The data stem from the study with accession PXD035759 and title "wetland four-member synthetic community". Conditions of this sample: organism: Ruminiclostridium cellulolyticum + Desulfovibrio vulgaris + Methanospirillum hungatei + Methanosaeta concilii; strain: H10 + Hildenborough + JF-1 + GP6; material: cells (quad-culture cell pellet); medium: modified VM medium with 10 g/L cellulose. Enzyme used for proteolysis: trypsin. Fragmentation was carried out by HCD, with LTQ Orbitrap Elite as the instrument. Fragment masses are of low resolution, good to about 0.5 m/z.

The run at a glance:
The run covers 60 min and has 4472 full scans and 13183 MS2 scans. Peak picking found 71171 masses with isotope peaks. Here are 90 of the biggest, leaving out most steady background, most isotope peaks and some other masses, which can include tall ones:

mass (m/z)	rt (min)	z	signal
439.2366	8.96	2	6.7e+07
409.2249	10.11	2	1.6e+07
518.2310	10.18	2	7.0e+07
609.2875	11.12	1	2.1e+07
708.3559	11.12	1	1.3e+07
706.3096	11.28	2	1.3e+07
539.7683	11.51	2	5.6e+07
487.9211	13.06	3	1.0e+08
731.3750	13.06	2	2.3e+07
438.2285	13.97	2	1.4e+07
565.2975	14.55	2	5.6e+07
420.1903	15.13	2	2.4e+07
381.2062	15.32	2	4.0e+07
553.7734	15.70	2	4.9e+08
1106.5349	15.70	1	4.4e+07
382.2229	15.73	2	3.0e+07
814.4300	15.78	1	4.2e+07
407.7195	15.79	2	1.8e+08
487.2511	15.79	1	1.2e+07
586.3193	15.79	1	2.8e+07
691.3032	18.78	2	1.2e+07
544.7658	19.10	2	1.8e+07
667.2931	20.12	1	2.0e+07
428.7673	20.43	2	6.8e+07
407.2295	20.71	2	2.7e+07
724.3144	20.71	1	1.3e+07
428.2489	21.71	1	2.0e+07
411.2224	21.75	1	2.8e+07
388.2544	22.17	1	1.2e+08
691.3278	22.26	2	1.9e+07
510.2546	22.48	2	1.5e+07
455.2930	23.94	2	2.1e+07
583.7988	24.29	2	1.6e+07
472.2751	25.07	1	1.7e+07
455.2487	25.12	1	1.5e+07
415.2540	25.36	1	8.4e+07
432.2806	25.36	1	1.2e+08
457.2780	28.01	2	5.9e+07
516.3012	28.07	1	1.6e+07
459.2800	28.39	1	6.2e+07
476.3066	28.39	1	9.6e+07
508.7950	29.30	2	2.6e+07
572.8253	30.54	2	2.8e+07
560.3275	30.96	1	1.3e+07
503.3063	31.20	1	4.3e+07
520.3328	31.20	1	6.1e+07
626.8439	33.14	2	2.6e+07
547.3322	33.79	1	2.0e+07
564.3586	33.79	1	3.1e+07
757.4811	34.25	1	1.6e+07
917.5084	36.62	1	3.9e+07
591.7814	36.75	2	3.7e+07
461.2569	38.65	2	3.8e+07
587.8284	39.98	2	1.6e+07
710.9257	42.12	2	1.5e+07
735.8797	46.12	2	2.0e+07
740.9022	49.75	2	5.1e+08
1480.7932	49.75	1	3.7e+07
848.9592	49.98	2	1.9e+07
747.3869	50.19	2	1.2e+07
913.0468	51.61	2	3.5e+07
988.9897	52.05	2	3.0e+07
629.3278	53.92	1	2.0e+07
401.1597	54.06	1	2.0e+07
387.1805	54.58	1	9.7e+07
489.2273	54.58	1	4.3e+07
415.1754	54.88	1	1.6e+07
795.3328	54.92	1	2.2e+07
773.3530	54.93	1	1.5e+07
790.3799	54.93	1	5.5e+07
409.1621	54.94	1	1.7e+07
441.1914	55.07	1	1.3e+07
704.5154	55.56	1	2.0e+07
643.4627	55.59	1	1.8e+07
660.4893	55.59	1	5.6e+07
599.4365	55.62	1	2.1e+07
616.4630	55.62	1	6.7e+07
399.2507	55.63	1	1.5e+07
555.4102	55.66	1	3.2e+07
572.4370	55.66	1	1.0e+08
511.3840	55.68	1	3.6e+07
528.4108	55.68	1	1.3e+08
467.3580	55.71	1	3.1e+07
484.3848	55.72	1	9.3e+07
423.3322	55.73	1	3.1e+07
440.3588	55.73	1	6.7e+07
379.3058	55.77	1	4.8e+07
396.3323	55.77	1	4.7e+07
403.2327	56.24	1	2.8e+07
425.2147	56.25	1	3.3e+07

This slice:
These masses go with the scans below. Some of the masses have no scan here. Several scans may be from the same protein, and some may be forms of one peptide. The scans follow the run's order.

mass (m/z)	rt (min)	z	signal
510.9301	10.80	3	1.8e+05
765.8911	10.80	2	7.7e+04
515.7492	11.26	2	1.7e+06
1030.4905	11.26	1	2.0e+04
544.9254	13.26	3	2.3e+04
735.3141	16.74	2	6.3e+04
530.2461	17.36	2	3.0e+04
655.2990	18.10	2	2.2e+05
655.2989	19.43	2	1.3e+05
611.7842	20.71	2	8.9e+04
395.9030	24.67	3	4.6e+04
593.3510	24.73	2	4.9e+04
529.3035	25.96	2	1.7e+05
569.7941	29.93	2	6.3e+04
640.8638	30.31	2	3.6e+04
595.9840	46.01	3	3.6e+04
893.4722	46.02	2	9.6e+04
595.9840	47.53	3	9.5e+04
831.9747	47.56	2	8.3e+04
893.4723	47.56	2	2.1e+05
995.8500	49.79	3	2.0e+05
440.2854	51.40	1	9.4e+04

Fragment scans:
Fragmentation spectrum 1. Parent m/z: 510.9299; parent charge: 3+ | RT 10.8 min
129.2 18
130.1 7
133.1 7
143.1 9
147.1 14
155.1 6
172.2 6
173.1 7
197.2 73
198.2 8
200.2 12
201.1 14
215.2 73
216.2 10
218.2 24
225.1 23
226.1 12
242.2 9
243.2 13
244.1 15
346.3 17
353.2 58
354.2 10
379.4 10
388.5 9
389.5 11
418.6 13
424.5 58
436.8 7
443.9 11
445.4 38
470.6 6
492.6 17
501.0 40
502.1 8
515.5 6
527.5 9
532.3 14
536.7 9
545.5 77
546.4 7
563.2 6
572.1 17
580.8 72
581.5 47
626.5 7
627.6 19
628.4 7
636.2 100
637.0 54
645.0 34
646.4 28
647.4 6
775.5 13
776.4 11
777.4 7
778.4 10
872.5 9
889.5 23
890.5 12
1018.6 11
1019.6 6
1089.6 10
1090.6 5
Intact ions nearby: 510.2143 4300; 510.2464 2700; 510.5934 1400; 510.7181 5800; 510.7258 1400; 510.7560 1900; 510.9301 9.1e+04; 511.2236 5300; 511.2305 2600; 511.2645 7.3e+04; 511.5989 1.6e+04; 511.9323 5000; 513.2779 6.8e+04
Fragment ions: 147.1 (y1 +K), 218.2 (y2 +A), 346.3 (y3 +K), 532.3 (y5 +SV), 646.4 (y6 +N), 775.5 (y7 +E), 388.5 (y7++), 889.5 (y8 +N), 1018.6 (y9 +E), 1089.6 (y10 +A), 545.5 (y10++), 580.8 (y11++ +A), 645.0 (y12++ +Q), 243.2 (b2 +EI), 129.2 (y1-H2O), 200.2 (y2-H2O), 201.1 (y2-NH3), 515.5 (y5-NH3), 872.5 (y8-NH3), 225.1 (b2-H2O), 353.2 (b3-H2O), 215.2 (a2), 445.4 (y8++ or y4), 647.4 (y6 isotope), 890.5 (y8 isotope), 1019.6 (y9 isotope), 1090.6 (y10 isotope)
ID: EIQAAENENSVKAK (99%)

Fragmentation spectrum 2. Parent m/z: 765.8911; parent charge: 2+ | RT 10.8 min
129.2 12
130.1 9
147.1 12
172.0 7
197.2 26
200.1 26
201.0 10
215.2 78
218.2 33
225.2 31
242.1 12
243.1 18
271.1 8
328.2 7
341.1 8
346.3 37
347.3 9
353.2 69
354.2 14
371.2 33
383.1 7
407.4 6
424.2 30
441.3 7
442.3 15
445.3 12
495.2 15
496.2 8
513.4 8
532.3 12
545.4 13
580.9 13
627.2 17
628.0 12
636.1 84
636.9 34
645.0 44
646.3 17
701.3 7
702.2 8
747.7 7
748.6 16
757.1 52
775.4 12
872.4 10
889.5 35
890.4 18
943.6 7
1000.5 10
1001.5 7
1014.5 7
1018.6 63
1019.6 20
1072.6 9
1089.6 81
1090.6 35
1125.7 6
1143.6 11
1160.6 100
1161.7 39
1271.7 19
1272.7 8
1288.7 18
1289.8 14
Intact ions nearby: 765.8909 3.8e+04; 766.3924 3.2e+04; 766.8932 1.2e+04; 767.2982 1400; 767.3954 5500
The same neutral mass as scan 1, in a different charge state and at about the same time. The peaks in common include scan 1's y6, y7, y8, y9, y10, y10++, y11++ and y12++.
Fragment ions: 147.1 (y1 +K), 218.2 (y2 +A), 346.3 (y3 +K), 445.3 (y4 +V), 532.3 (y5 +S), 646.3 (y6 +N), 775.4 (y7 +E), 889.5 (y8 +N), 1018.6 (y9 +E), 1089.6 (y10 +A), 545.4 (y10++), 1160.6 (y11 +A), 580.9 (y11++), 1288.7 (y12 +Q), 645.0 (y12++), 701.3 (y13++ +I), 243.1 (b2 +EI), 371.2 (b3 +Q), 442.3 (b4 +A), 513.4 (b5 +A), 129.2 (y1-H2O), 200.1 (y2-H2O), 328.2 (y3-H2O), 872.4 (y8-NH3), 1000.5 (y9-H2O), 1072.6 (y10-NH3), 1143.6 (y11-NH3), 1271.7 (y12-NH3), 225.2 (b2-H2O), 353.2 (b3-H2O), 424.2 (b4-H2O), 495.2 (b5-H2O), 215.2 (a2), 757.1 (prec-H2O++), 890.4 (y8 isotope), 1019.6 (y9 isotope), 1090.6 (y10 isotope), 1161.7 (y11 isotope), 1272.7 (y12-NH3 isotope), 1289.8 (y12 isotope)
ID: EIQAAENENSVKAK (99%)

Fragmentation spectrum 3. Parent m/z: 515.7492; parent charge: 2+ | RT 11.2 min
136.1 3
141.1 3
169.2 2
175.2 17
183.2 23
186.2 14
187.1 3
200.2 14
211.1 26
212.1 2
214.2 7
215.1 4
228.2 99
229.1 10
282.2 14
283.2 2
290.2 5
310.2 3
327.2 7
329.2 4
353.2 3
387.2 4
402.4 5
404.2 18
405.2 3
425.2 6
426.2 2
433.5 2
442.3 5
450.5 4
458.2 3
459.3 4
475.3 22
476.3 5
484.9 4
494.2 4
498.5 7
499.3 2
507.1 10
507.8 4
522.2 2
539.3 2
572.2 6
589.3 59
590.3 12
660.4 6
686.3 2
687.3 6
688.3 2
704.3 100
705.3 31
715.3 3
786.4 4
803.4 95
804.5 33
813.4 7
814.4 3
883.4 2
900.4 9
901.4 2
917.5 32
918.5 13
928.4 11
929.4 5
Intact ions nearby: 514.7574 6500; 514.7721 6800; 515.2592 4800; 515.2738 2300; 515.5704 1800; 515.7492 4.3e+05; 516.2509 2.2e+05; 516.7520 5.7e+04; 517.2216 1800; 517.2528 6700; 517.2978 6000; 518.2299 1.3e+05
Fragment ions: 175.2 (y1 +R), 290.2 (y2 +D), 404.2 (y3 +N), 475.3 (y4 +A), 589.3 (y5 +N), 704.3 (y6 +D), 803.4 (y7 +V), 402.4 (y7++), 917.5 (y8 +N), 459.3 (y8++), 228.2 (b2 +LN), 327.2 (b3 +V), 442.3 (b4 +D), 387.2 (y3-NH3), 458.2 (y4-NH3), 572.2 (y5-NH3), 686.3 (y6-H2O), 687.3 (y6-NH3), 786.4 (y7-NH3), 900.4 (y8-NH3), 211.1 (b2-NH3), 310.2 (b3-NH3), 425.2 (b4-NH3), 539.3 (b5-NH3), 200.2 (a2), 507.1 (prec-H2O++), 405.2 (y3 isotope), 426.2 (b4-NH3 isotope), 476.3 (y4 isotope), 590.3 (y5 isotope), 688.3 (y6-NH3 isotope), 705.3 (y6 isotope), 804.5 (y7 isotope), 901.4 (y8-NH3 isotope), 918.5 (y8 isotope)
ID: LNVDNANDR (99%)

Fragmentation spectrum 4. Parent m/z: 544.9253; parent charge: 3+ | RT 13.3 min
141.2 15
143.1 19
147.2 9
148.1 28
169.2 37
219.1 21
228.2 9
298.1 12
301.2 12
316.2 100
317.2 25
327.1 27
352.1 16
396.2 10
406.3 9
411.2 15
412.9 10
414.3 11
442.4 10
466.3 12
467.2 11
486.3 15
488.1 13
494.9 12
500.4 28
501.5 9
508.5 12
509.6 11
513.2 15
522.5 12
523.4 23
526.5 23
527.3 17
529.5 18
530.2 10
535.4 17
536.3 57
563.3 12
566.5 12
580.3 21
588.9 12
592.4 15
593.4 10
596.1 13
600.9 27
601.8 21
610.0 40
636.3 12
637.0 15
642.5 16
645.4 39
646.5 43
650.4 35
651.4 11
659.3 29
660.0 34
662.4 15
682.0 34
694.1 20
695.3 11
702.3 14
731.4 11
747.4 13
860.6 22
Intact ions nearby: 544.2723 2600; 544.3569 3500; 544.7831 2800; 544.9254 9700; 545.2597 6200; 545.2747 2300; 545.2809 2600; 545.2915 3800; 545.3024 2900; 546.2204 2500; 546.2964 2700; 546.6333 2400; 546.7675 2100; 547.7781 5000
Fragment ions: 148.1 (y1 +E), 219.1 (y2 +A), 316.2 (y3 +P), 731.4 (y7), 352.1 (b3 +DVH), 466.3 (b4 +N), 580.3 (b5 +N), 566.5 (b10++), 610.0 (b11++ +S), 298.1 (y3-H2O), 650.4 (b12-H2O++), 659.3 (b12++ or b6-H2O)
ID: DVHNNPKPN[Deamidated]NSVPAE (50%); else DVHNNPKPNN[Deamidated]SVPAE (45%)
Localization is not certain.

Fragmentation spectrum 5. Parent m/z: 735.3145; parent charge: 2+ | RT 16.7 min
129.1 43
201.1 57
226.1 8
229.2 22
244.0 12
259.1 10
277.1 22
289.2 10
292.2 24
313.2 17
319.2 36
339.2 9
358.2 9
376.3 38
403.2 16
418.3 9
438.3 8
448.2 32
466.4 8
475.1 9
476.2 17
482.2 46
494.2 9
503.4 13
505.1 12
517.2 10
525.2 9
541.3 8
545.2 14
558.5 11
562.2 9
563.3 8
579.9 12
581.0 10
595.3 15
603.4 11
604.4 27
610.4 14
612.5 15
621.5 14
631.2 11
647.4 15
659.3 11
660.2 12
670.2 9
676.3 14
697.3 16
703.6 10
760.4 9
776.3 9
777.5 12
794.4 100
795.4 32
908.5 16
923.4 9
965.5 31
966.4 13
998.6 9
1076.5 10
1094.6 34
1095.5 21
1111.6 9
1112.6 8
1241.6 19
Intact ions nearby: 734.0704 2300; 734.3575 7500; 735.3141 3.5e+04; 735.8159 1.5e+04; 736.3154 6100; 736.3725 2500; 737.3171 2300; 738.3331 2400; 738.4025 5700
Fragment ions: 319.2 (y3 +KGD), 482.2 (y4 +Y), 610.4 (y5 +Q), 697.3 (y6 +S), 794.4 (y7 +P), 908.5 (y8 +N), 965.5 (y9 +G), 1094.6 (y10 +E), 1241.6 (y11 +M[Oxidation]), 621.5 (y11++), 229.2 (b2 +DI), 376.3 (b3 +M[Oxidation]), 505.1 (b4 +E), 562.2 (b5 +G), 676.3 (b6 +N), 1076.5 (y10-H2O), 358.2 (b3-H2O), 659.3 (b6-NH3), 201.1 (a2), 795.4 (y7 isotope), 966.4 (y9 isotope), 1095.5 (y10 isotope)
ID: DIM[Oxidation]EGNPSQYKGD (99%)

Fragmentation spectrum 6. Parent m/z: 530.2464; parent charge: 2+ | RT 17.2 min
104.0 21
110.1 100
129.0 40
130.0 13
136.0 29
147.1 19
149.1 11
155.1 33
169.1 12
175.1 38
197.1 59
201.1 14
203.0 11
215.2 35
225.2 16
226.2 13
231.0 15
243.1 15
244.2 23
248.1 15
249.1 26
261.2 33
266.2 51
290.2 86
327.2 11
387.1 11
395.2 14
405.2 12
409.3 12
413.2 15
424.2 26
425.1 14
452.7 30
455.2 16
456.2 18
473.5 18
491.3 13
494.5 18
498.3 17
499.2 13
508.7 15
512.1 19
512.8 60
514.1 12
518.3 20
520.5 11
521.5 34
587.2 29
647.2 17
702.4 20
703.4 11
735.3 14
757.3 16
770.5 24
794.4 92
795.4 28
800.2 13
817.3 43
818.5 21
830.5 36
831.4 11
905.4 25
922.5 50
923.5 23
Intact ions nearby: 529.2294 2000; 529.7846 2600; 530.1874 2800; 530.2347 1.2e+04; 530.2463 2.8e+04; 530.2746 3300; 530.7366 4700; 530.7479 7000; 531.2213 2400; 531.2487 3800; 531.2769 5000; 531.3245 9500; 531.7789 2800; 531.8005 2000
Fragment ions: 175.1 (y1 +R), 290.2 (y2 +D), 405.2 (y3 +D), 518.3 (y4 +I), 647.2 (y5 +E), 794.4 (y6 +F), 922.5 (y7 +Q), 266.2 (b2 +HQ), 413.2 (b3 +F), 770.5 (b6 +EID), 905.4 (y7-NH3), 248.1 (b2-H2O), 249.1 (b2-NH3), 395.2 (b3-H2O), 521.5 (prec-H2O++), 795.4 (y6 isotope), 923.5 (y7 isotope)
ID: HQFEIDDR (99%)

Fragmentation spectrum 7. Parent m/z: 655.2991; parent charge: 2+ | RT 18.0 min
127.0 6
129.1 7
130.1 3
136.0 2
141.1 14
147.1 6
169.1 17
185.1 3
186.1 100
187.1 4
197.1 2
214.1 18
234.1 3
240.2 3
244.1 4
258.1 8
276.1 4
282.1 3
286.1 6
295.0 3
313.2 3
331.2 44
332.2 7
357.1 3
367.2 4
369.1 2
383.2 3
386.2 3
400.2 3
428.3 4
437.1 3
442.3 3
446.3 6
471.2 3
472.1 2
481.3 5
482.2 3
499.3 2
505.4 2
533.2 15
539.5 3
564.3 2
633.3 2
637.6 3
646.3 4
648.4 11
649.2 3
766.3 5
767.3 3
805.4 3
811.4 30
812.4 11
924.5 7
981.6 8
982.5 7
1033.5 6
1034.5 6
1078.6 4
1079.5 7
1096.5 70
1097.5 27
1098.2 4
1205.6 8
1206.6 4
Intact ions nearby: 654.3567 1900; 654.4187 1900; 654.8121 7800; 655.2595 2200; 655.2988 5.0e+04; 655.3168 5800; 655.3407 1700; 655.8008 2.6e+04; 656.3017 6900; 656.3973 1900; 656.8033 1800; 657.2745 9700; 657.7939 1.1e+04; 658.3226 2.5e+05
Fragment ions: 147.1 (y1 +K), 234.1 (y2 +S), 331.2 (y3 +P), 446.3 (y4 +D), 533.2 (y5 +S), 648.4 (y6 +D), 811.4 (y7 +Y), 924.5 (y8 +I), 981.6 (y9 +G), 1096.5 (y10 +D), 214.1 (b2 +NV), 386.2 (b4 +DG), 499.3 (b5 +I), 129.1 (y1-H2O), 313.2 (y3-H2O), 428.3 (y4-H2O), 1078.6 (y10-H2O), 1079.5 (y10-NH3), 197.1 (b2-NH3), 369.1 (b4-NH3), 481.3 (b5-H2O), 186.1 (a2), 649.2 (y6 isotope), 812.4 (y7 isotope), 1097.5 (y10 isotope)
ID: NVDGIYDSDPSK (99%)

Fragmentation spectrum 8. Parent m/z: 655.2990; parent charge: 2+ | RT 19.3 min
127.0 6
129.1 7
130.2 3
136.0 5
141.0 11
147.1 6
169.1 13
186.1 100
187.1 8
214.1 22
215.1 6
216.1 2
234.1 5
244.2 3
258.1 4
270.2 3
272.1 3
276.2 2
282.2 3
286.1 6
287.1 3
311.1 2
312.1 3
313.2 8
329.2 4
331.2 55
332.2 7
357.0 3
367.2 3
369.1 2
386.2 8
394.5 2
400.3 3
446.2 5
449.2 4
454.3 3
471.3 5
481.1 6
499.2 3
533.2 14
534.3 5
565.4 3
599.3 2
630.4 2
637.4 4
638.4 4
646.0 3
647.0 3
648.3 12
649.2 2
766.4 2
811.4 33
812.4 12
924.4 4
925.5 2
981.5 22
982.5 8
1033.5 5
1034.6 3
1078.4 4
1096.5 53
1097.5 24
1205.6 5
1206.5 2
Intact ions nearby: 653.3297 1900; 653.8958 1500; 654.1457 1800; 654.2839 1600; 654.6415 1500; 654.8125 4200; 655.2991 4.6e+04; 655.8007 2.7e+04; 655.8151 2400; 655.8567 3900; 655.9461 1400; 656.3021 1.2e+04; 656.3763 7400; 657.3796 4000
The same precursor as scan 7. Shared peaks include scan 7's y3, y4, y5, y6, y7, y8, y9 and y10.
Fragment ions: 147.1 (y1 +K), 234.1 (y2 +S), 331.2 (y3 +P), 446.2 (y4 +D), 533.2 (y5 +S), 648.3 (y6 +D), 811.4 (y7 +Y), 924.4 (y8 +I), 981.5 (y9 +G), 1096.5 (y10 +D), 214.1 (b2 +NV), 329.2 (b3 +D), 386.2 (b4 +G), 499.2 (b5 +I), 129.1 (y1-H2O), 313.2 (y3-H2O), 1078.4 (y10-H2O), 311.1 (b3-H2O), 312.1 (b3-NH3), 369.1 (b4-NH3), 186.1 (a2), 471.3 (a5), 136.0 (Y immonium), 534.3 (y5 isotope), 649.2 (y6 isotope), 812.4 (y7 isotope), 925.5 (y8 isotope), 982.5 (y9 isotope), 1097.5 (y10 isotope)
ID: NVDGIYDSDPSK (99%)

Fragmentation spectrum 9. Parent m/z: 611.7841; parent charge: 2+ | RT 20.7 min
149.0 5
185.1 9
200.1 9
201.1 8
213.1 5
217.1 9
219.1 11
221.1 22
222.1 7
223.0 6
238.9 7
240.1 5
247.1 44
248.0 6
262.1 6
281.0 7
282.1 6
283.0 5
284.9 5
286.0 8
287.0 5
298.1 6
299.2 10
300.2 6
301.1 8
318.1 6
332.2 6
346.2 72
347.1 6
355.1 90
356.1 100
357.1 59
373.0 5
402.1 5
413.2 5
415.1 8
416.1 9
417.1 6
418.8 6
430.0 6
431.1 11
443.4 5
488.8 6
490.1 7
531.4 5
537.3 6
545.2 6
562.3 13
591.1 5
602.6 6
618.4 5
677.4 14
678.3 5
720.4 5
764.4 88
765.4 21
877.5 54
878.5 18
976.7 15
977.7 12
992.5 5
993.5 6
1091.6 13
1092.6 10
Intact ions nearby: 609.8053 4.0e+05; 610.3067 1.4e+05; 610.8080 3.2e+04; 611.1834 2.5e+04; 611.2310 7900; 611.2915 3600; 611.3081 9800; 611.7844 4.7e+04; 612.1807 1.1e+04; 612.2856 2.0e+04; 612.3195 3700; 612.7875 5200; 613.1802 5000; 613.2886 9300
Fragment ions: 332.2 (y3 +NAK), 562.3 (y5 +TE), 677.4 (y6 +D), 764.4 (y7 +S), 877.5 (y8 +I), 976.7 (y9 +V), 488.8 (y9++), 1091.6 (y10 +D), 247.1 (b2 +MD), 346.2 (b3 +V), 200.1 (y2-H2O), 443.4 (y4-H2O), 545.2 (y5-NH3), 219.1 (a2), 318.1 (a3), 678.3 (y6 isotope), 765.4 (y7 isotope), 878.5 (y8 isotope), 977.7 (y9 isotope), 1092.6 (y10 isotope)
ID: MDVISDTENAK (99%)

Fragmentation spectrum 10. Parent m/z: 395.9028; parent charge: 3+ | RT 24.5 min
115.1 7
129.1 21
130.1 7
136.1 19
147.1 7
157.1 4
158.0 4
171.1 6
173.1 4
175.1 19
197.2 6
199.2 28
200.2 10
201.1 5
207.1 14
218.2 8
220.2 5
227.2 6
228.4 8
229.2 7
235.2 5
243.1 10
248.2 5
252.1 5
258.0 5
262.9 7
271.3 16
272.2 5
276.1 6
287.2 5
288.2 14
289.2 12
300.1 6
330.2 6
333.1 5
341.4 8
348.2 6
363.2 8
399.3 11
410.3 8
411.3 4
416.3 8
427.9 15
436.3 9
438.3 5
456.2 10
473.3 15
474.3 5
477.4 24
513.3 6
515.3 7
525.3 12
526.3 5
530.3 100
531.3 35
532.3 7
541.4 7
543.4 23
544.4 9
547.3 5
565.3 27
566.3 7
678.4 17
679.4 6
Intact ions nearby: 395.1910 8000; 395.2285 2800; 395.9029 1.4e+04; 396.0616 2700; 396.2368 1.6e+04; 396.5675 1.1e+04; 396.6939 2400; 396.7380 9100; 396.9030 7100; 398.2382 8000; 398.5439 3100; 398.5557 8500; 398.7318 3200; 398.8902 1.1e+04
Fragment ions: 175.1 (y1 +R), 288.2 (y2 +I), 416.3 (y3 +Q), 473.3 (y4 +G), 530.3 (y5 +G), 341.4 (b3 +KVL), 543.4 (b5 +DS), 157.1 (y1-H2O), 399.3 (y3-NH3), 438.3 (b4-H2O), 525.3 (b5-H2O), 456.2 (b4 or y4-NH3), 474.3 (y4 isotope), 531.3 (y5 isotope), 544.4 (b5 isotope)
ID: KVLDSLGGQIR (99%)

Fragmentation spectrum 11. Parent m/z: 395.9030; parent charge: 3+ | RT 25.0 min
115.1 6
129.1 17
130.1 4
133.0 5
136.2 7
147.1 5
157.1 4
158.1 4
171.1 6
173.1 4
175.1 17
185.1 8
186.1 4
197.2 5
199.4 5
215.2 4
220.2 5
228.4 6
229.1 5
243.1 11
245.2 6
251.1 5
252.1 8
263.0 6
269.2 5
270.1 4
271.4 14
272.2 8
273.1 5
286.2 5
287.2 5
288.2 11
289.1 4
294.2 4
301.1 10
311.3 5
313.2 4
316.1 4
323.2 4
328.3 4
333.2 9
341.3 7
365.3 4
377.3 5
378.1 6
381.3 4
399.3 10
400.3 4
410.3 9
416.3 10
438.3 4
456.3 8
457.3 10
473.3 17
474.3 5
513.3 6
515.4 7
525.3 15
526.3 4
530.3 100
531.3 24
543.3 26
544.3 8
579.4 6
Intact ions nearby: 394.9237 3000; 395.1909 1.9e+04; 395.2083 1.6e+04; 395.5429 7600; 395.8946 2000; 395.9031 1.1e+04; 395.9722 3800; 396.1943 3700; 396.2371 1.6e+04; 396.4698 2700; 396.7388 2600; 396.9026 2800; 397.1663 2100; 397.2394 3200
The same precursor as scan 10 and at about the same time. Recurring here: that scan's b3, b5, y1, y2, y3, y4 and y5.
Fragment ions: 175.1 (y1 +R), 288.2 (y2 +I), 416.3 (y3 +Q), 473.3 (y4 +G), 530.3 (y5 +G), 341.3 (b3 +KVL), 456.3 (b4 +D), 543.3 (b5 +S), 399.3 (y3-NH3), 323.2 (b3-H2O), 438.3 (b4-H2O), 525.3 (b5-H2O), 400.3 (y3-NH3 isotope), 474.3 (y4 isotope), 531.3 (y5 isotope), 544.3 (b5 isotope)
ID: KVLDSLGGQIR (99%)

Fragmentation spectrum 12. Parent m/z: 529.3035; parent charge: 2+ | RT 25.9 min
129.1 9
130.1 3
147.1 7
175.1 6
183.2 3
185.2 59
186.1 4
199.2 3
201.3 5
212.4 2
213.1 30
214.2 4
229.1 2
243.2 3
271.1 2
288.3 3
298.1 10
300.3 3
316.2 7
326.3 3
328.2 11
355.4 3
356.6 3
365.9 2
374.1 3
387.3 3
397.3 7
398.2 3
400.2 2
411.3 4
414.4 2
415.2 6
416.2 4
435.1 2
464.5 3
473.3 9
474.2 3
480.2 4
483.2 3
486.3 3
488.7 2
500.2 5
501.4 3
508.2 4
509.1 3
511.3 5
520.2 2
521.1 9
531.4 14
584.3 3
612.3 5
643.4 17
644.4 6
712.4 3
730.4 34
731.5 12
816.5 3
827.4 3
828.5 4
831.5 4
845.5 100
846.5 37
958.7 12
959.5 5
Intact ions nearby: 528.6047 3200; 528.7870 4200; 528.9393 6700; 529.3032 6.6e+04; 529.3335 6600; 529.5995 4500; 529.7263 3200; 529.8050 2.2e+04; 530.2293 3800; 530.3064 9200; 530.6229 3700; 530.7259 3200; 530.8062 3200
Relative to scan 10, this peptide measures about 128.09 Da lighter. Shared peaks include scan 10's y1, y2 and y4. Shifted by that mass: scan 10's b3 to 213.1 (b2 here), b5 to 415.2 (b4 here).
Fragment ions: 175.1 (y1 +R), 288.3 (y2 +I), 473.3 (y4 +GQ), 643.4 (y6 +LG), 730.4 (y7 +S), 845.5 (y8 +D), 958.7 (y9 +L), 213.1 (b2 +VL), 328.2 (b3 +D), 415.2 (b4 +S), 271.1 (y2-NH3), 712.4 (y7-H2O), 827.4 (y8-H2O), 828.5 (y8-NH3), 397.3 (b4-H2O), 185.2 (a2), 300.3 (a3), 387.3 (a4), 521.1 (prec-NH3++), 474.2 (y4 isotope), 644.4 (y6 isotope), 731.5 (y7 isotope), 846.5 (y8 isotope), 959.5 (y9 isotope)
ID: VLDSLGGQIR (99%)

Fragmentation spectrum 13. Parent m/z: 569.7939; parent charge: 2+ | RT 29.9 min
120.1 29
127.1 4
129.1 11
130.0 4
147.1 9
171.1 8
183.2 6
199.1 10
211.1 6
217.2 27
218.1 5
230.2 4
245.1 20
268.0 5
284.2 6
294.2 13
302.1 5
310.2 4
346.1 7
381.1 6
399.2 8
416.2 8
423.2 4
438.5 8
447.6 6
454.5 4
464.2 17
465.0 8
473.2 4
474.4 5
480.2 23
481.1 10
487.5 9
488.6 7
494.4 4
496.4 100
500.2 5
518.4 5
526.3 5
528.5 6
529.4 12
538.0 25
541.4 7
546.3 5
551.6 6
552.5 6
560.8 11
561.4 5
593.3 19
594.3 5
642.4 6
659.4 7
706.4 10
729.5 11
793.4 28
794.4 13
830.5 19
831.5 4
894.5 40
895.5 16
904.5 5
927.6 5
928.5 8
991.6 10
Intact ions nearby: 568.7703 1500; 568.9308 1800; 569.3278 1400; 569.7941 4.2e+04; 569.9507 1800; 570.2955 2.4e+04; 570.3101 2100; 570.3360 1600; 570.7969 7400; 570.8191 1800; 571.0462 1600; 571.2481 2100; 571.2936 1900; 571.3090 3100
Fragment ions: 147.1 (y1 +K), 294.2 (y2 +M[Oxidation]), 423.2 (y3 +E), 480.2 (y4 +G), 593.3 (y5 +I), 706.4 (y6 +L), 793.4 (y7 +S), 894.5 (y8 +T), 991.6 (y9 +P), 496.4 (y9++), 245.1 (b2 +FP), 346.1 (b3 +T), 546.3 (b5 +SL), 659.4 (b6 +I), 129.1 (y1-H2O), 416.2 (b4-NH3), 217.2 (a2), 518.4 (a5), 560.8 (prec-H2O++), 481.1 (y4 isotope), 594.3 (y5 isotope), 794.4 (y7 isotope), 895.5 (y8 isotope)
ID: FPTSLIGEM[Oxidation]K (99%)

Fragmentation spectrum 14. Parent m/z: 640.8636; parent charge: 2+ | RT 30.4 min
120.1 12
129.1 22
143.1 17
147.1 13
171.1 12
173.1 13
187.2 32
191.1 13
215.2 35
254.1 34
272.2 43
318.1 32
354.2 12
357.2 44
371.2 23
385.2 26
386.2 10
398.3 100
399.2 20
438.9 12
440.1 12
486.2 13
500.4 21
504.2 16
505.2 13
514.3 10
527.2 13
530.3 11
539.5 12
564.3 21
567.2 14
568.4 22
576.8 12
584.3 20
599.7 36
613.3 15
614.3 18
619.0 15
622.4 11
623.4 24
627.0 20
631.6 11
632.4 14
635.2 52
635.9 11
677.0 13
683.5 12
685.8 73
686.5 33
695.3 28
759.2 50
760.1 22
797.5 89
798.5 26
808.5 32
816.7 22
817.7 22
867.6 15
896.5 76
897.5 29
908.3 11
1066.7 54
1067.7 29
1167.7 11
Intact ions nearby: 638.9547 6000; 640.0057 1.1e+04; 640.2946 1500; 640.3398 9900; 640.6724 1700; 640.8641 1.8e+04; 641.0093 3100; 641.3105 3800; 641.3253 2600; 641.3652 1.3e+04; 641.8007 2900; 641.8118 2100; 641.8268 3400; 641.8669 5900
Fragment ions: 147.1 (y1 +K), 398.3 (y4 +PGP), 568.4 (y6 +GI), 683.5 (y7 +D), 797.5 (y8 +N), 896.5 (y9 +V), 1066.7 (y11 +GL), 1167.7 (y12 +T), 584.3 (y12++), 215.2 (b2 +IT), 272.2 (b3 +G), 385.2 (b4 +L), 129.1 (y1-H2O), 695.3 (b7-H2O), 187.2 (a2), 357.2 (a4), 399.2 (y4 isotope), 798.5 (y8 isotope), 897.5 (y9 isotope), 1067.7 (y11 isotope)
ID: ITGLVNDGIPGPK (99%)

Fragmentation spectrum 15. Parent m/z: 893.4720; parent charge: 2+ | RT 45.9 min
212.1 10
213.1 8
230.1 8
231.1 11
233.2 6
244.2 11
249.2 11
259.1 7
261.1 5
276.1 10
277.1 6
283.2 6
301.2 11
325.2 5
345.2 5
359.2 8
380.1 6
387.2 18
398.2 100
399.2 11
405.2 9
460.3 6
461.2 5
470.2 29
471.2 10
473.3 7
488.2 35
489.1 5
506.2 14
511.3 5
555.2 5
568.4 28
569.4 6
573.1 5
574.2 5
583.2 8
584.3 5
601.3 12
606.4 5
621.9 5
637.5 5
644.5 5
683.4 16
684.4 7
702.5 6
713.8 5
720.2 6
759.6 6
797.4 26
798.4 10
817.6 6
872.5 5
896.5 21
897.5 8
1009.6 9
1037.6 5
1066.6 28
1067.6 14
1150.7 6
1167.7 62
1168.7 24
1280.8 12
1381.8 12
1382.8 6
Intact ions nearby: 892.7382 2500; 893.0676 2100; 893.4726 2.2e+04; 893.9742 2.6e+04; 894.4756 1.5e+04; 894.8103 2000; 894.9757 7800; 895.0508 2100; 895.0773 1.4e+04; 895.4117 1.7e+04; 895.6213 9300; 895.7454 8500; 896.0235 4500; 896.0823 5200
Relative to scan 14, this peptide measures about 505.22 Da heavier. The peaks in common include that scan's y4, y6, y7, y8, y9, y11 and y12. Shifted by that mass: that scan's b2 to 720.2 (b6 here).
Fragment ions: 244.2 (y2 +PK), 301.2 (y3 +G), 398.2 (y4 +P), 511.3 (y5 +I), 568.4 (y6 +G), 683.4 (y7 +D), 797.4 (y8 +N), 896.5 (y9 +V), 1009.6 (y10 +L), 1066.6 (y11 +G), 1167.7 (y12 +T), 1280.8 (y13 +I), 1381.8 (y14 +T), 277.1 (b2 +EF), 405.2 (b3 +Q), 506.2 (b4 +T), 720.2 (b6 +IT), 283.2 (y3-H2O), 1150.7 (y12-NH3), 259.1 (b2-H2O), 387.2 (b3-H2O), 488.2 (b4-H2O), 601.3 (b5-H2O), 702.5 (b6-H2O), 872.5 (b8-H2O), 249.2 (a2), 399.2 (y4 isotope), 489.1 (b4-H2O isotope), 569.4 (y6 isotope), 684.4 (y7 isotope), 798.4 (y8 isotope), 897.5 (y9 isotope), 1067.6 (y11 isotope), 1168.7 (y12 isotope), 1382.8 (y14 isotope)
ID: EFQTITGLVNDGIPGPK (99%)

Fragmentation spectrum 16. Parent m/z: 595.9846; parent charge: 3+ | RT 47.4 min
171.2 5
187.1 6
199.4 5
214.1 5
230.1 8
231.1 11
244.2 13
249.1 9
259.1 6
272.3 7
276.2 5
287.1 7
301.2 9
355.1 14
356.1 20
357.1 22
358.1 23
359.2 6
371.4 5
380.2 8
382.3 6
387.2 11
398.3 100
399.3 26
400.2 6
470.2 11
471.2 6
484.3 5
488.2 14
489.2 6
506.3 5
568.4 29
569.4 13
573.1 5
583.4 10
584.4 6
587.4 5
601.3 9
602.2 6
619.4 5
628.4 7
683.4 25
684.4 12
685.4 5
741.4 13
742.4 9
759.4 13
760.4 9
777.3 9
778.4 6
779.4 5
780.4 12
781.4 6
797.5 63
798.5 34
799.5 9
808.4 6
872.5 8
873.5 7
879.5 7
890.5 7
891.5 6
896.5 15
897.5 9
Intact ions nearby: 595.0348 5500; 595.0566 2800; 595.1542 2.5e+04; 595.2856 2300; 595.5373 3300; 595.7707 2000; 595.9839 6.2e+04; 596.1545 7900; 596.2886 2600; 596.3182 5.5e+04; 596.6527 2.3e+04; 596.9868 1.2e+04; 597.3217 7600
Same neutral mass as scan 15, in a different charge state, but 2 min later. The peaks in common include scan 15's b4, y2, y3, y4, y6, y7, y8 and y9.
Fragment ions: 244.2 (y2 +PK), 301.2 (y3 +G), 398.3 (y4 +P), 568.4 (y6 +GI), 683.4 (y7 +D), 797.5 (y8 +N), 896.5 (y9 +V), 506.3 (b4), 619.4 (b5 +I), 777.3 (b7 +TG), 890.5 (b8 +L), 380.2 (y4-H2O), 780.4 (y8-NH3), 259.1 (b2-H2O), 387.2 (b3-H2O), 488.2 (b4-H2O), 759.4 (b7-H2O), 872.5 (b8-H2O), 249.1 (a2), 569.4 (y6 isotope), 684.4 (y7 isotope), 778.4 (b7 isotope), 781.4 (y8-NH3 isotope), 798.5 (y8 isotope), 897.5 (y9 isotope)
ID: EFQTITGLVNDGIPGPK (99%)

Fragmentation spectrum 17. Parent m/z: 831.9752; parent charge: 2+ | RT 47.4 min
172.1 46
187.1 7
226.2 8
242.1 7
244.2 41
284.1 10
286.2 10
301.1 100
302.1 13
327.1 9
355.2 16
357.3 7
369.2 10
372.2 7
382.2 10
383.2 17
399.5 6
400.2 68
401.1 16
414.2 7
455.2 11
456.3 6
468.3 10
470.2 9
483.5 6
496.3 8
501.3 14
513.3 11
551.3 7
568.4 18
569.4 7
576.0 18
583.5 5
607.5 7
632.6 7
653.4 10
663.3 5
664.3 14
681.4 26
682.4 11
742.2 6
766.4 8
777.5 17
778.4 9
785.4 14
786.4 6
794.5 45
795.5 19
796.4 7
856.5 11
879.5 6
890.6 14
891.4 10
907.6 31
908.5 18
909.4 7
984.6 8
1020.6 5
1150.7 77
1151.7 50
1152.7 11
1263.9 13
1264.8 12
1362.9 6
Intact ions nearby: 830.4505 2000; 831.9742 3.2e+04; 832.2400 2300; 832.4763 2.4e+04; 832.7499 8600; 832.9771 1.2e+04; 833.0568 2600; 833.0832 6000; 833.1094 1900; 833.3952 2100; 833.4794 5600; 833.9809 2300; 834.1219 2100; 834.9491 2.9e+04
Fragment ions: 244.2 (y2 +PK), 357.3 (y3 +I), 583.5 (y5 +LL), 1150.7 (y10), 576.0 (y10++), 1263.9 (y11 +I), 632.6 (y11++), 1362.9 (y12 +V), 172.1 (b2 +NG), 301.1 (b3 +E), 400.2 (b4 +V), 513.3 (b5 +I), 226.2 (y2-H2O), 284.1 (b3-NH3), 382.2 (b4-H2O), 383.2 (b4-NH3), 496.3 (b5-NH3), 372.2 (a4), 470.2 (y4 or y8++), 401.1 (b4 isotope), 1151.7 (y10 isotope), 1264.8 (y11 isotope)
ID: NGEVIPDNQLLLIPK (99%)

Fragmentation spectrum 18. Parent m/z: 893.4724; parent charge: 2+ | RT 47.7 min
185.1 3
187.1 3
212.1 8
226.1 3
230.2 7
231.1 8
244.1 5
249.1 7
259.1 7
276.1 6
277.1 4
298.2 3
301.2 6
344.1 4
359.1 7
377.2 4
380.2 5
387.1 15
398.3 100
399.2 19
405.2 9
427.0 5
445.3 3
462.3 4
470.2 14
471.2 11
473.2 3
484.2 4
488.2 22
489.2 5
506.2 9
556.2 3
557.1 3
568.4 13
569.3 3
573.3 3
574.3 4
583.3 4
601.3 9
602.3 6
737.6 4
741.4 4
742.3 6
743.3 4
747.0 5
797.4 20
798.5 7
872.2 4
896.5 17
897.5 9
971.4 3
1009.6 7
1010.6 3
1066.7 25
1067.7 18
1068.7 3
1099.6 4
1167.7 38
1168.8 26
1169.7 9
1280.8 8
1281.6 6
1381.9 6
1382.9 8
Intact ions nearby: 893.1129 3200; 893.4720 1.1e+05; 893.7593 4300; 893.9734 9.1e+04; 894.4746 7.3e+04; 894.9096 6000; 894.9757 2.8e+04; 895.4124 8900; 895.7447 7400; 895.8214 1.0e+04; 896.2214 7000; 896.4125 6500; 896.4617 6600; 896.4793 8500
Same precursor as scan 15, but 2 min later. The peaks in common include that scan's y6, y8, y9, y10, y11, y12, y13 and y14.
Fragment ions: 244.1 (y2 +PK), 301.2 (y3 +G), 398.3 (y4 +P), 568.4 (y6 +GI), 797.4 (y8 +ND), 896.5 (y9 +V), 1009.6 (y10 +L), 1066.7 (y11 +G), 1167.7 (y12 +T), 1280.8 (y13 +I), 1381.9 (y14 +T), 405.2 (b3 +EFQ), 506.2 (b4 +T), 226.1 (y2-H2O), 380.2 (y4-H2O), 259.1 (b2-H2O), 387.1 (b3-H2O), 488.2 (b4-H2O), 601.3 (b5-H2O), 249.1 (a2), 377.2 (a3), 569.3 (y6 isotope), 798.5 (y8 isotope), 897.5 (y9 isotope), 1010.6 (y10 isotope), 1067.7 (y11 isotope), 1168.8 (y12 isotope), 1281.6 (y13 isotope)
ID: EFQTITGLVNDGIPGPK (99%)

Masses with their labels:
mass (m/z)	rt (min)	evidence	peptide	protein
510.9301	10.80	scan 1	EIQAAENENSVKAK	FlgN family protein (B8I4E1)
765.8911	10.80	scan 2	EIQAAENENSVKAK	FlgN family protein (B8I4E1)
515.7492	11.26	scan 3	LNVDNANDR	Cell wall hydrolase/autolysin (B8I884)
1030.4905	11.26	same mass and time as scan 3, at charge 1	LNVDNANDR	Cell wall hydrolase/autolysin (B8I884)
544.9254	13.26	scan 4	DVHNNPKPN[Deamidated]NSVPAE (site uncertain)	Cell wall hydrolase/autolysin (B8I884)
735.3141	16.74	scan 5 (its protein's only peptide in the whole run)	DIM[Oxidation]EGNPSQYKGD	Sulfatase-modifying factor enzyme-like domain-containing protein (B8I370) (rests on one peptide)
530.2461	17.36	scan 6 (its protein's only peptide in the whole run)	HQFEIDDR	Aluminium resistance family protein (B8I751) (rests on one peptide)
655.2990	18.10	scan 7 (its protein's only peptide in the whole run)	NVDGIYDSDPSK	pyrH (rests on one peptide)
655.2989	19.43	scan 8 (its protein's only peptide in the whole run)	NVDGIYDSDPSK	pyrH (rests on one peptide)
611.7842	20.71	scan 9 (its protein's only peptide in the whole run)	MDVISDTENAK	Cupin type-2 domain-containing protein (Q72CP2) (rests on one peptide)
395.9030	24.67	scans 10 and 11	KVLDSLGGQIR	FlgN family protein (B8I4E1)
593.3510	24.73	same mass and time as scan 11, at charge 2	KVLDSLGGQIR	FlgN family protein (B8I4E1)
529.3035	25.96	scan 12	VLDSLGGQIR	FlgN family protein (B8I4E1)
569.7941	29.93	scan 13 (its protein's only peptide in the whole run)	FPTSLIGEM[Oxidation]K	Type IV pilus assembly PilZ (B8I5B7) (rests on one peptide)
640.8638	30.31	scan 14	ITGLVNDGIPGPK	Peptidase M15B and M15C DD-carboxypeptidase VanY/endolysin (B8I214)
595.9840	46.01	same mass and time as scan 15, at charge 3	EFQTITGLVNDGIPGPK	Peptidase M15B and M15C DD-carboxypeptidase VanY/endolysin (B8I214)
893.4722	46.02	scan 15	EFQTITGLVNDGIPGPK	Peptidase M15B and M15C DD-carboxypeptidase VanY/endolysin (B8I214)
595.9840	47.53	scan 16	EFQTITGLVNDGIPGPK	Peptidase M15B and M15C DD-carboxypeptidase VanY/endolysin (B8I214)
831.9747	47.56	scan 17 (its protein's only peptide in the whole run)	NGEVIPDNQLLLIPK	Uncharacterized protein (B8I8B7) (rests on one peptide)
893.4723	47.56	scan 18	EFQTITGLVNDGIPGPK	Peptidase M15B and M15C DD-carboxypeptidase VanY/endolysin (B8I214)
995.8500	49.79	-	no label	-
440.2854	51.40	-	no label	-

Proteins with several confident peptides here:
- Scans 1, 2, 10, 11 and 12: 3 peptides of FlgN family protein (Ccel_0107, B8I4E1). These scans cover residues 107-131 of its 160 residues.
- Scans 3 and 4: 2 peptides of Cell wall hydrolase/autolysin (Ccel_2890, B8I884). These scans cover residues 180-188 and 248-262 of its 262 residues.
- Scans 14, 15, 16 and 18: 2 peptides of Peptidase M15B and M15C DD-carboxypeptidase VanY/endolysin (Ccel_1487, B8I214). These scans cover residues 155-171 of its 235 residues.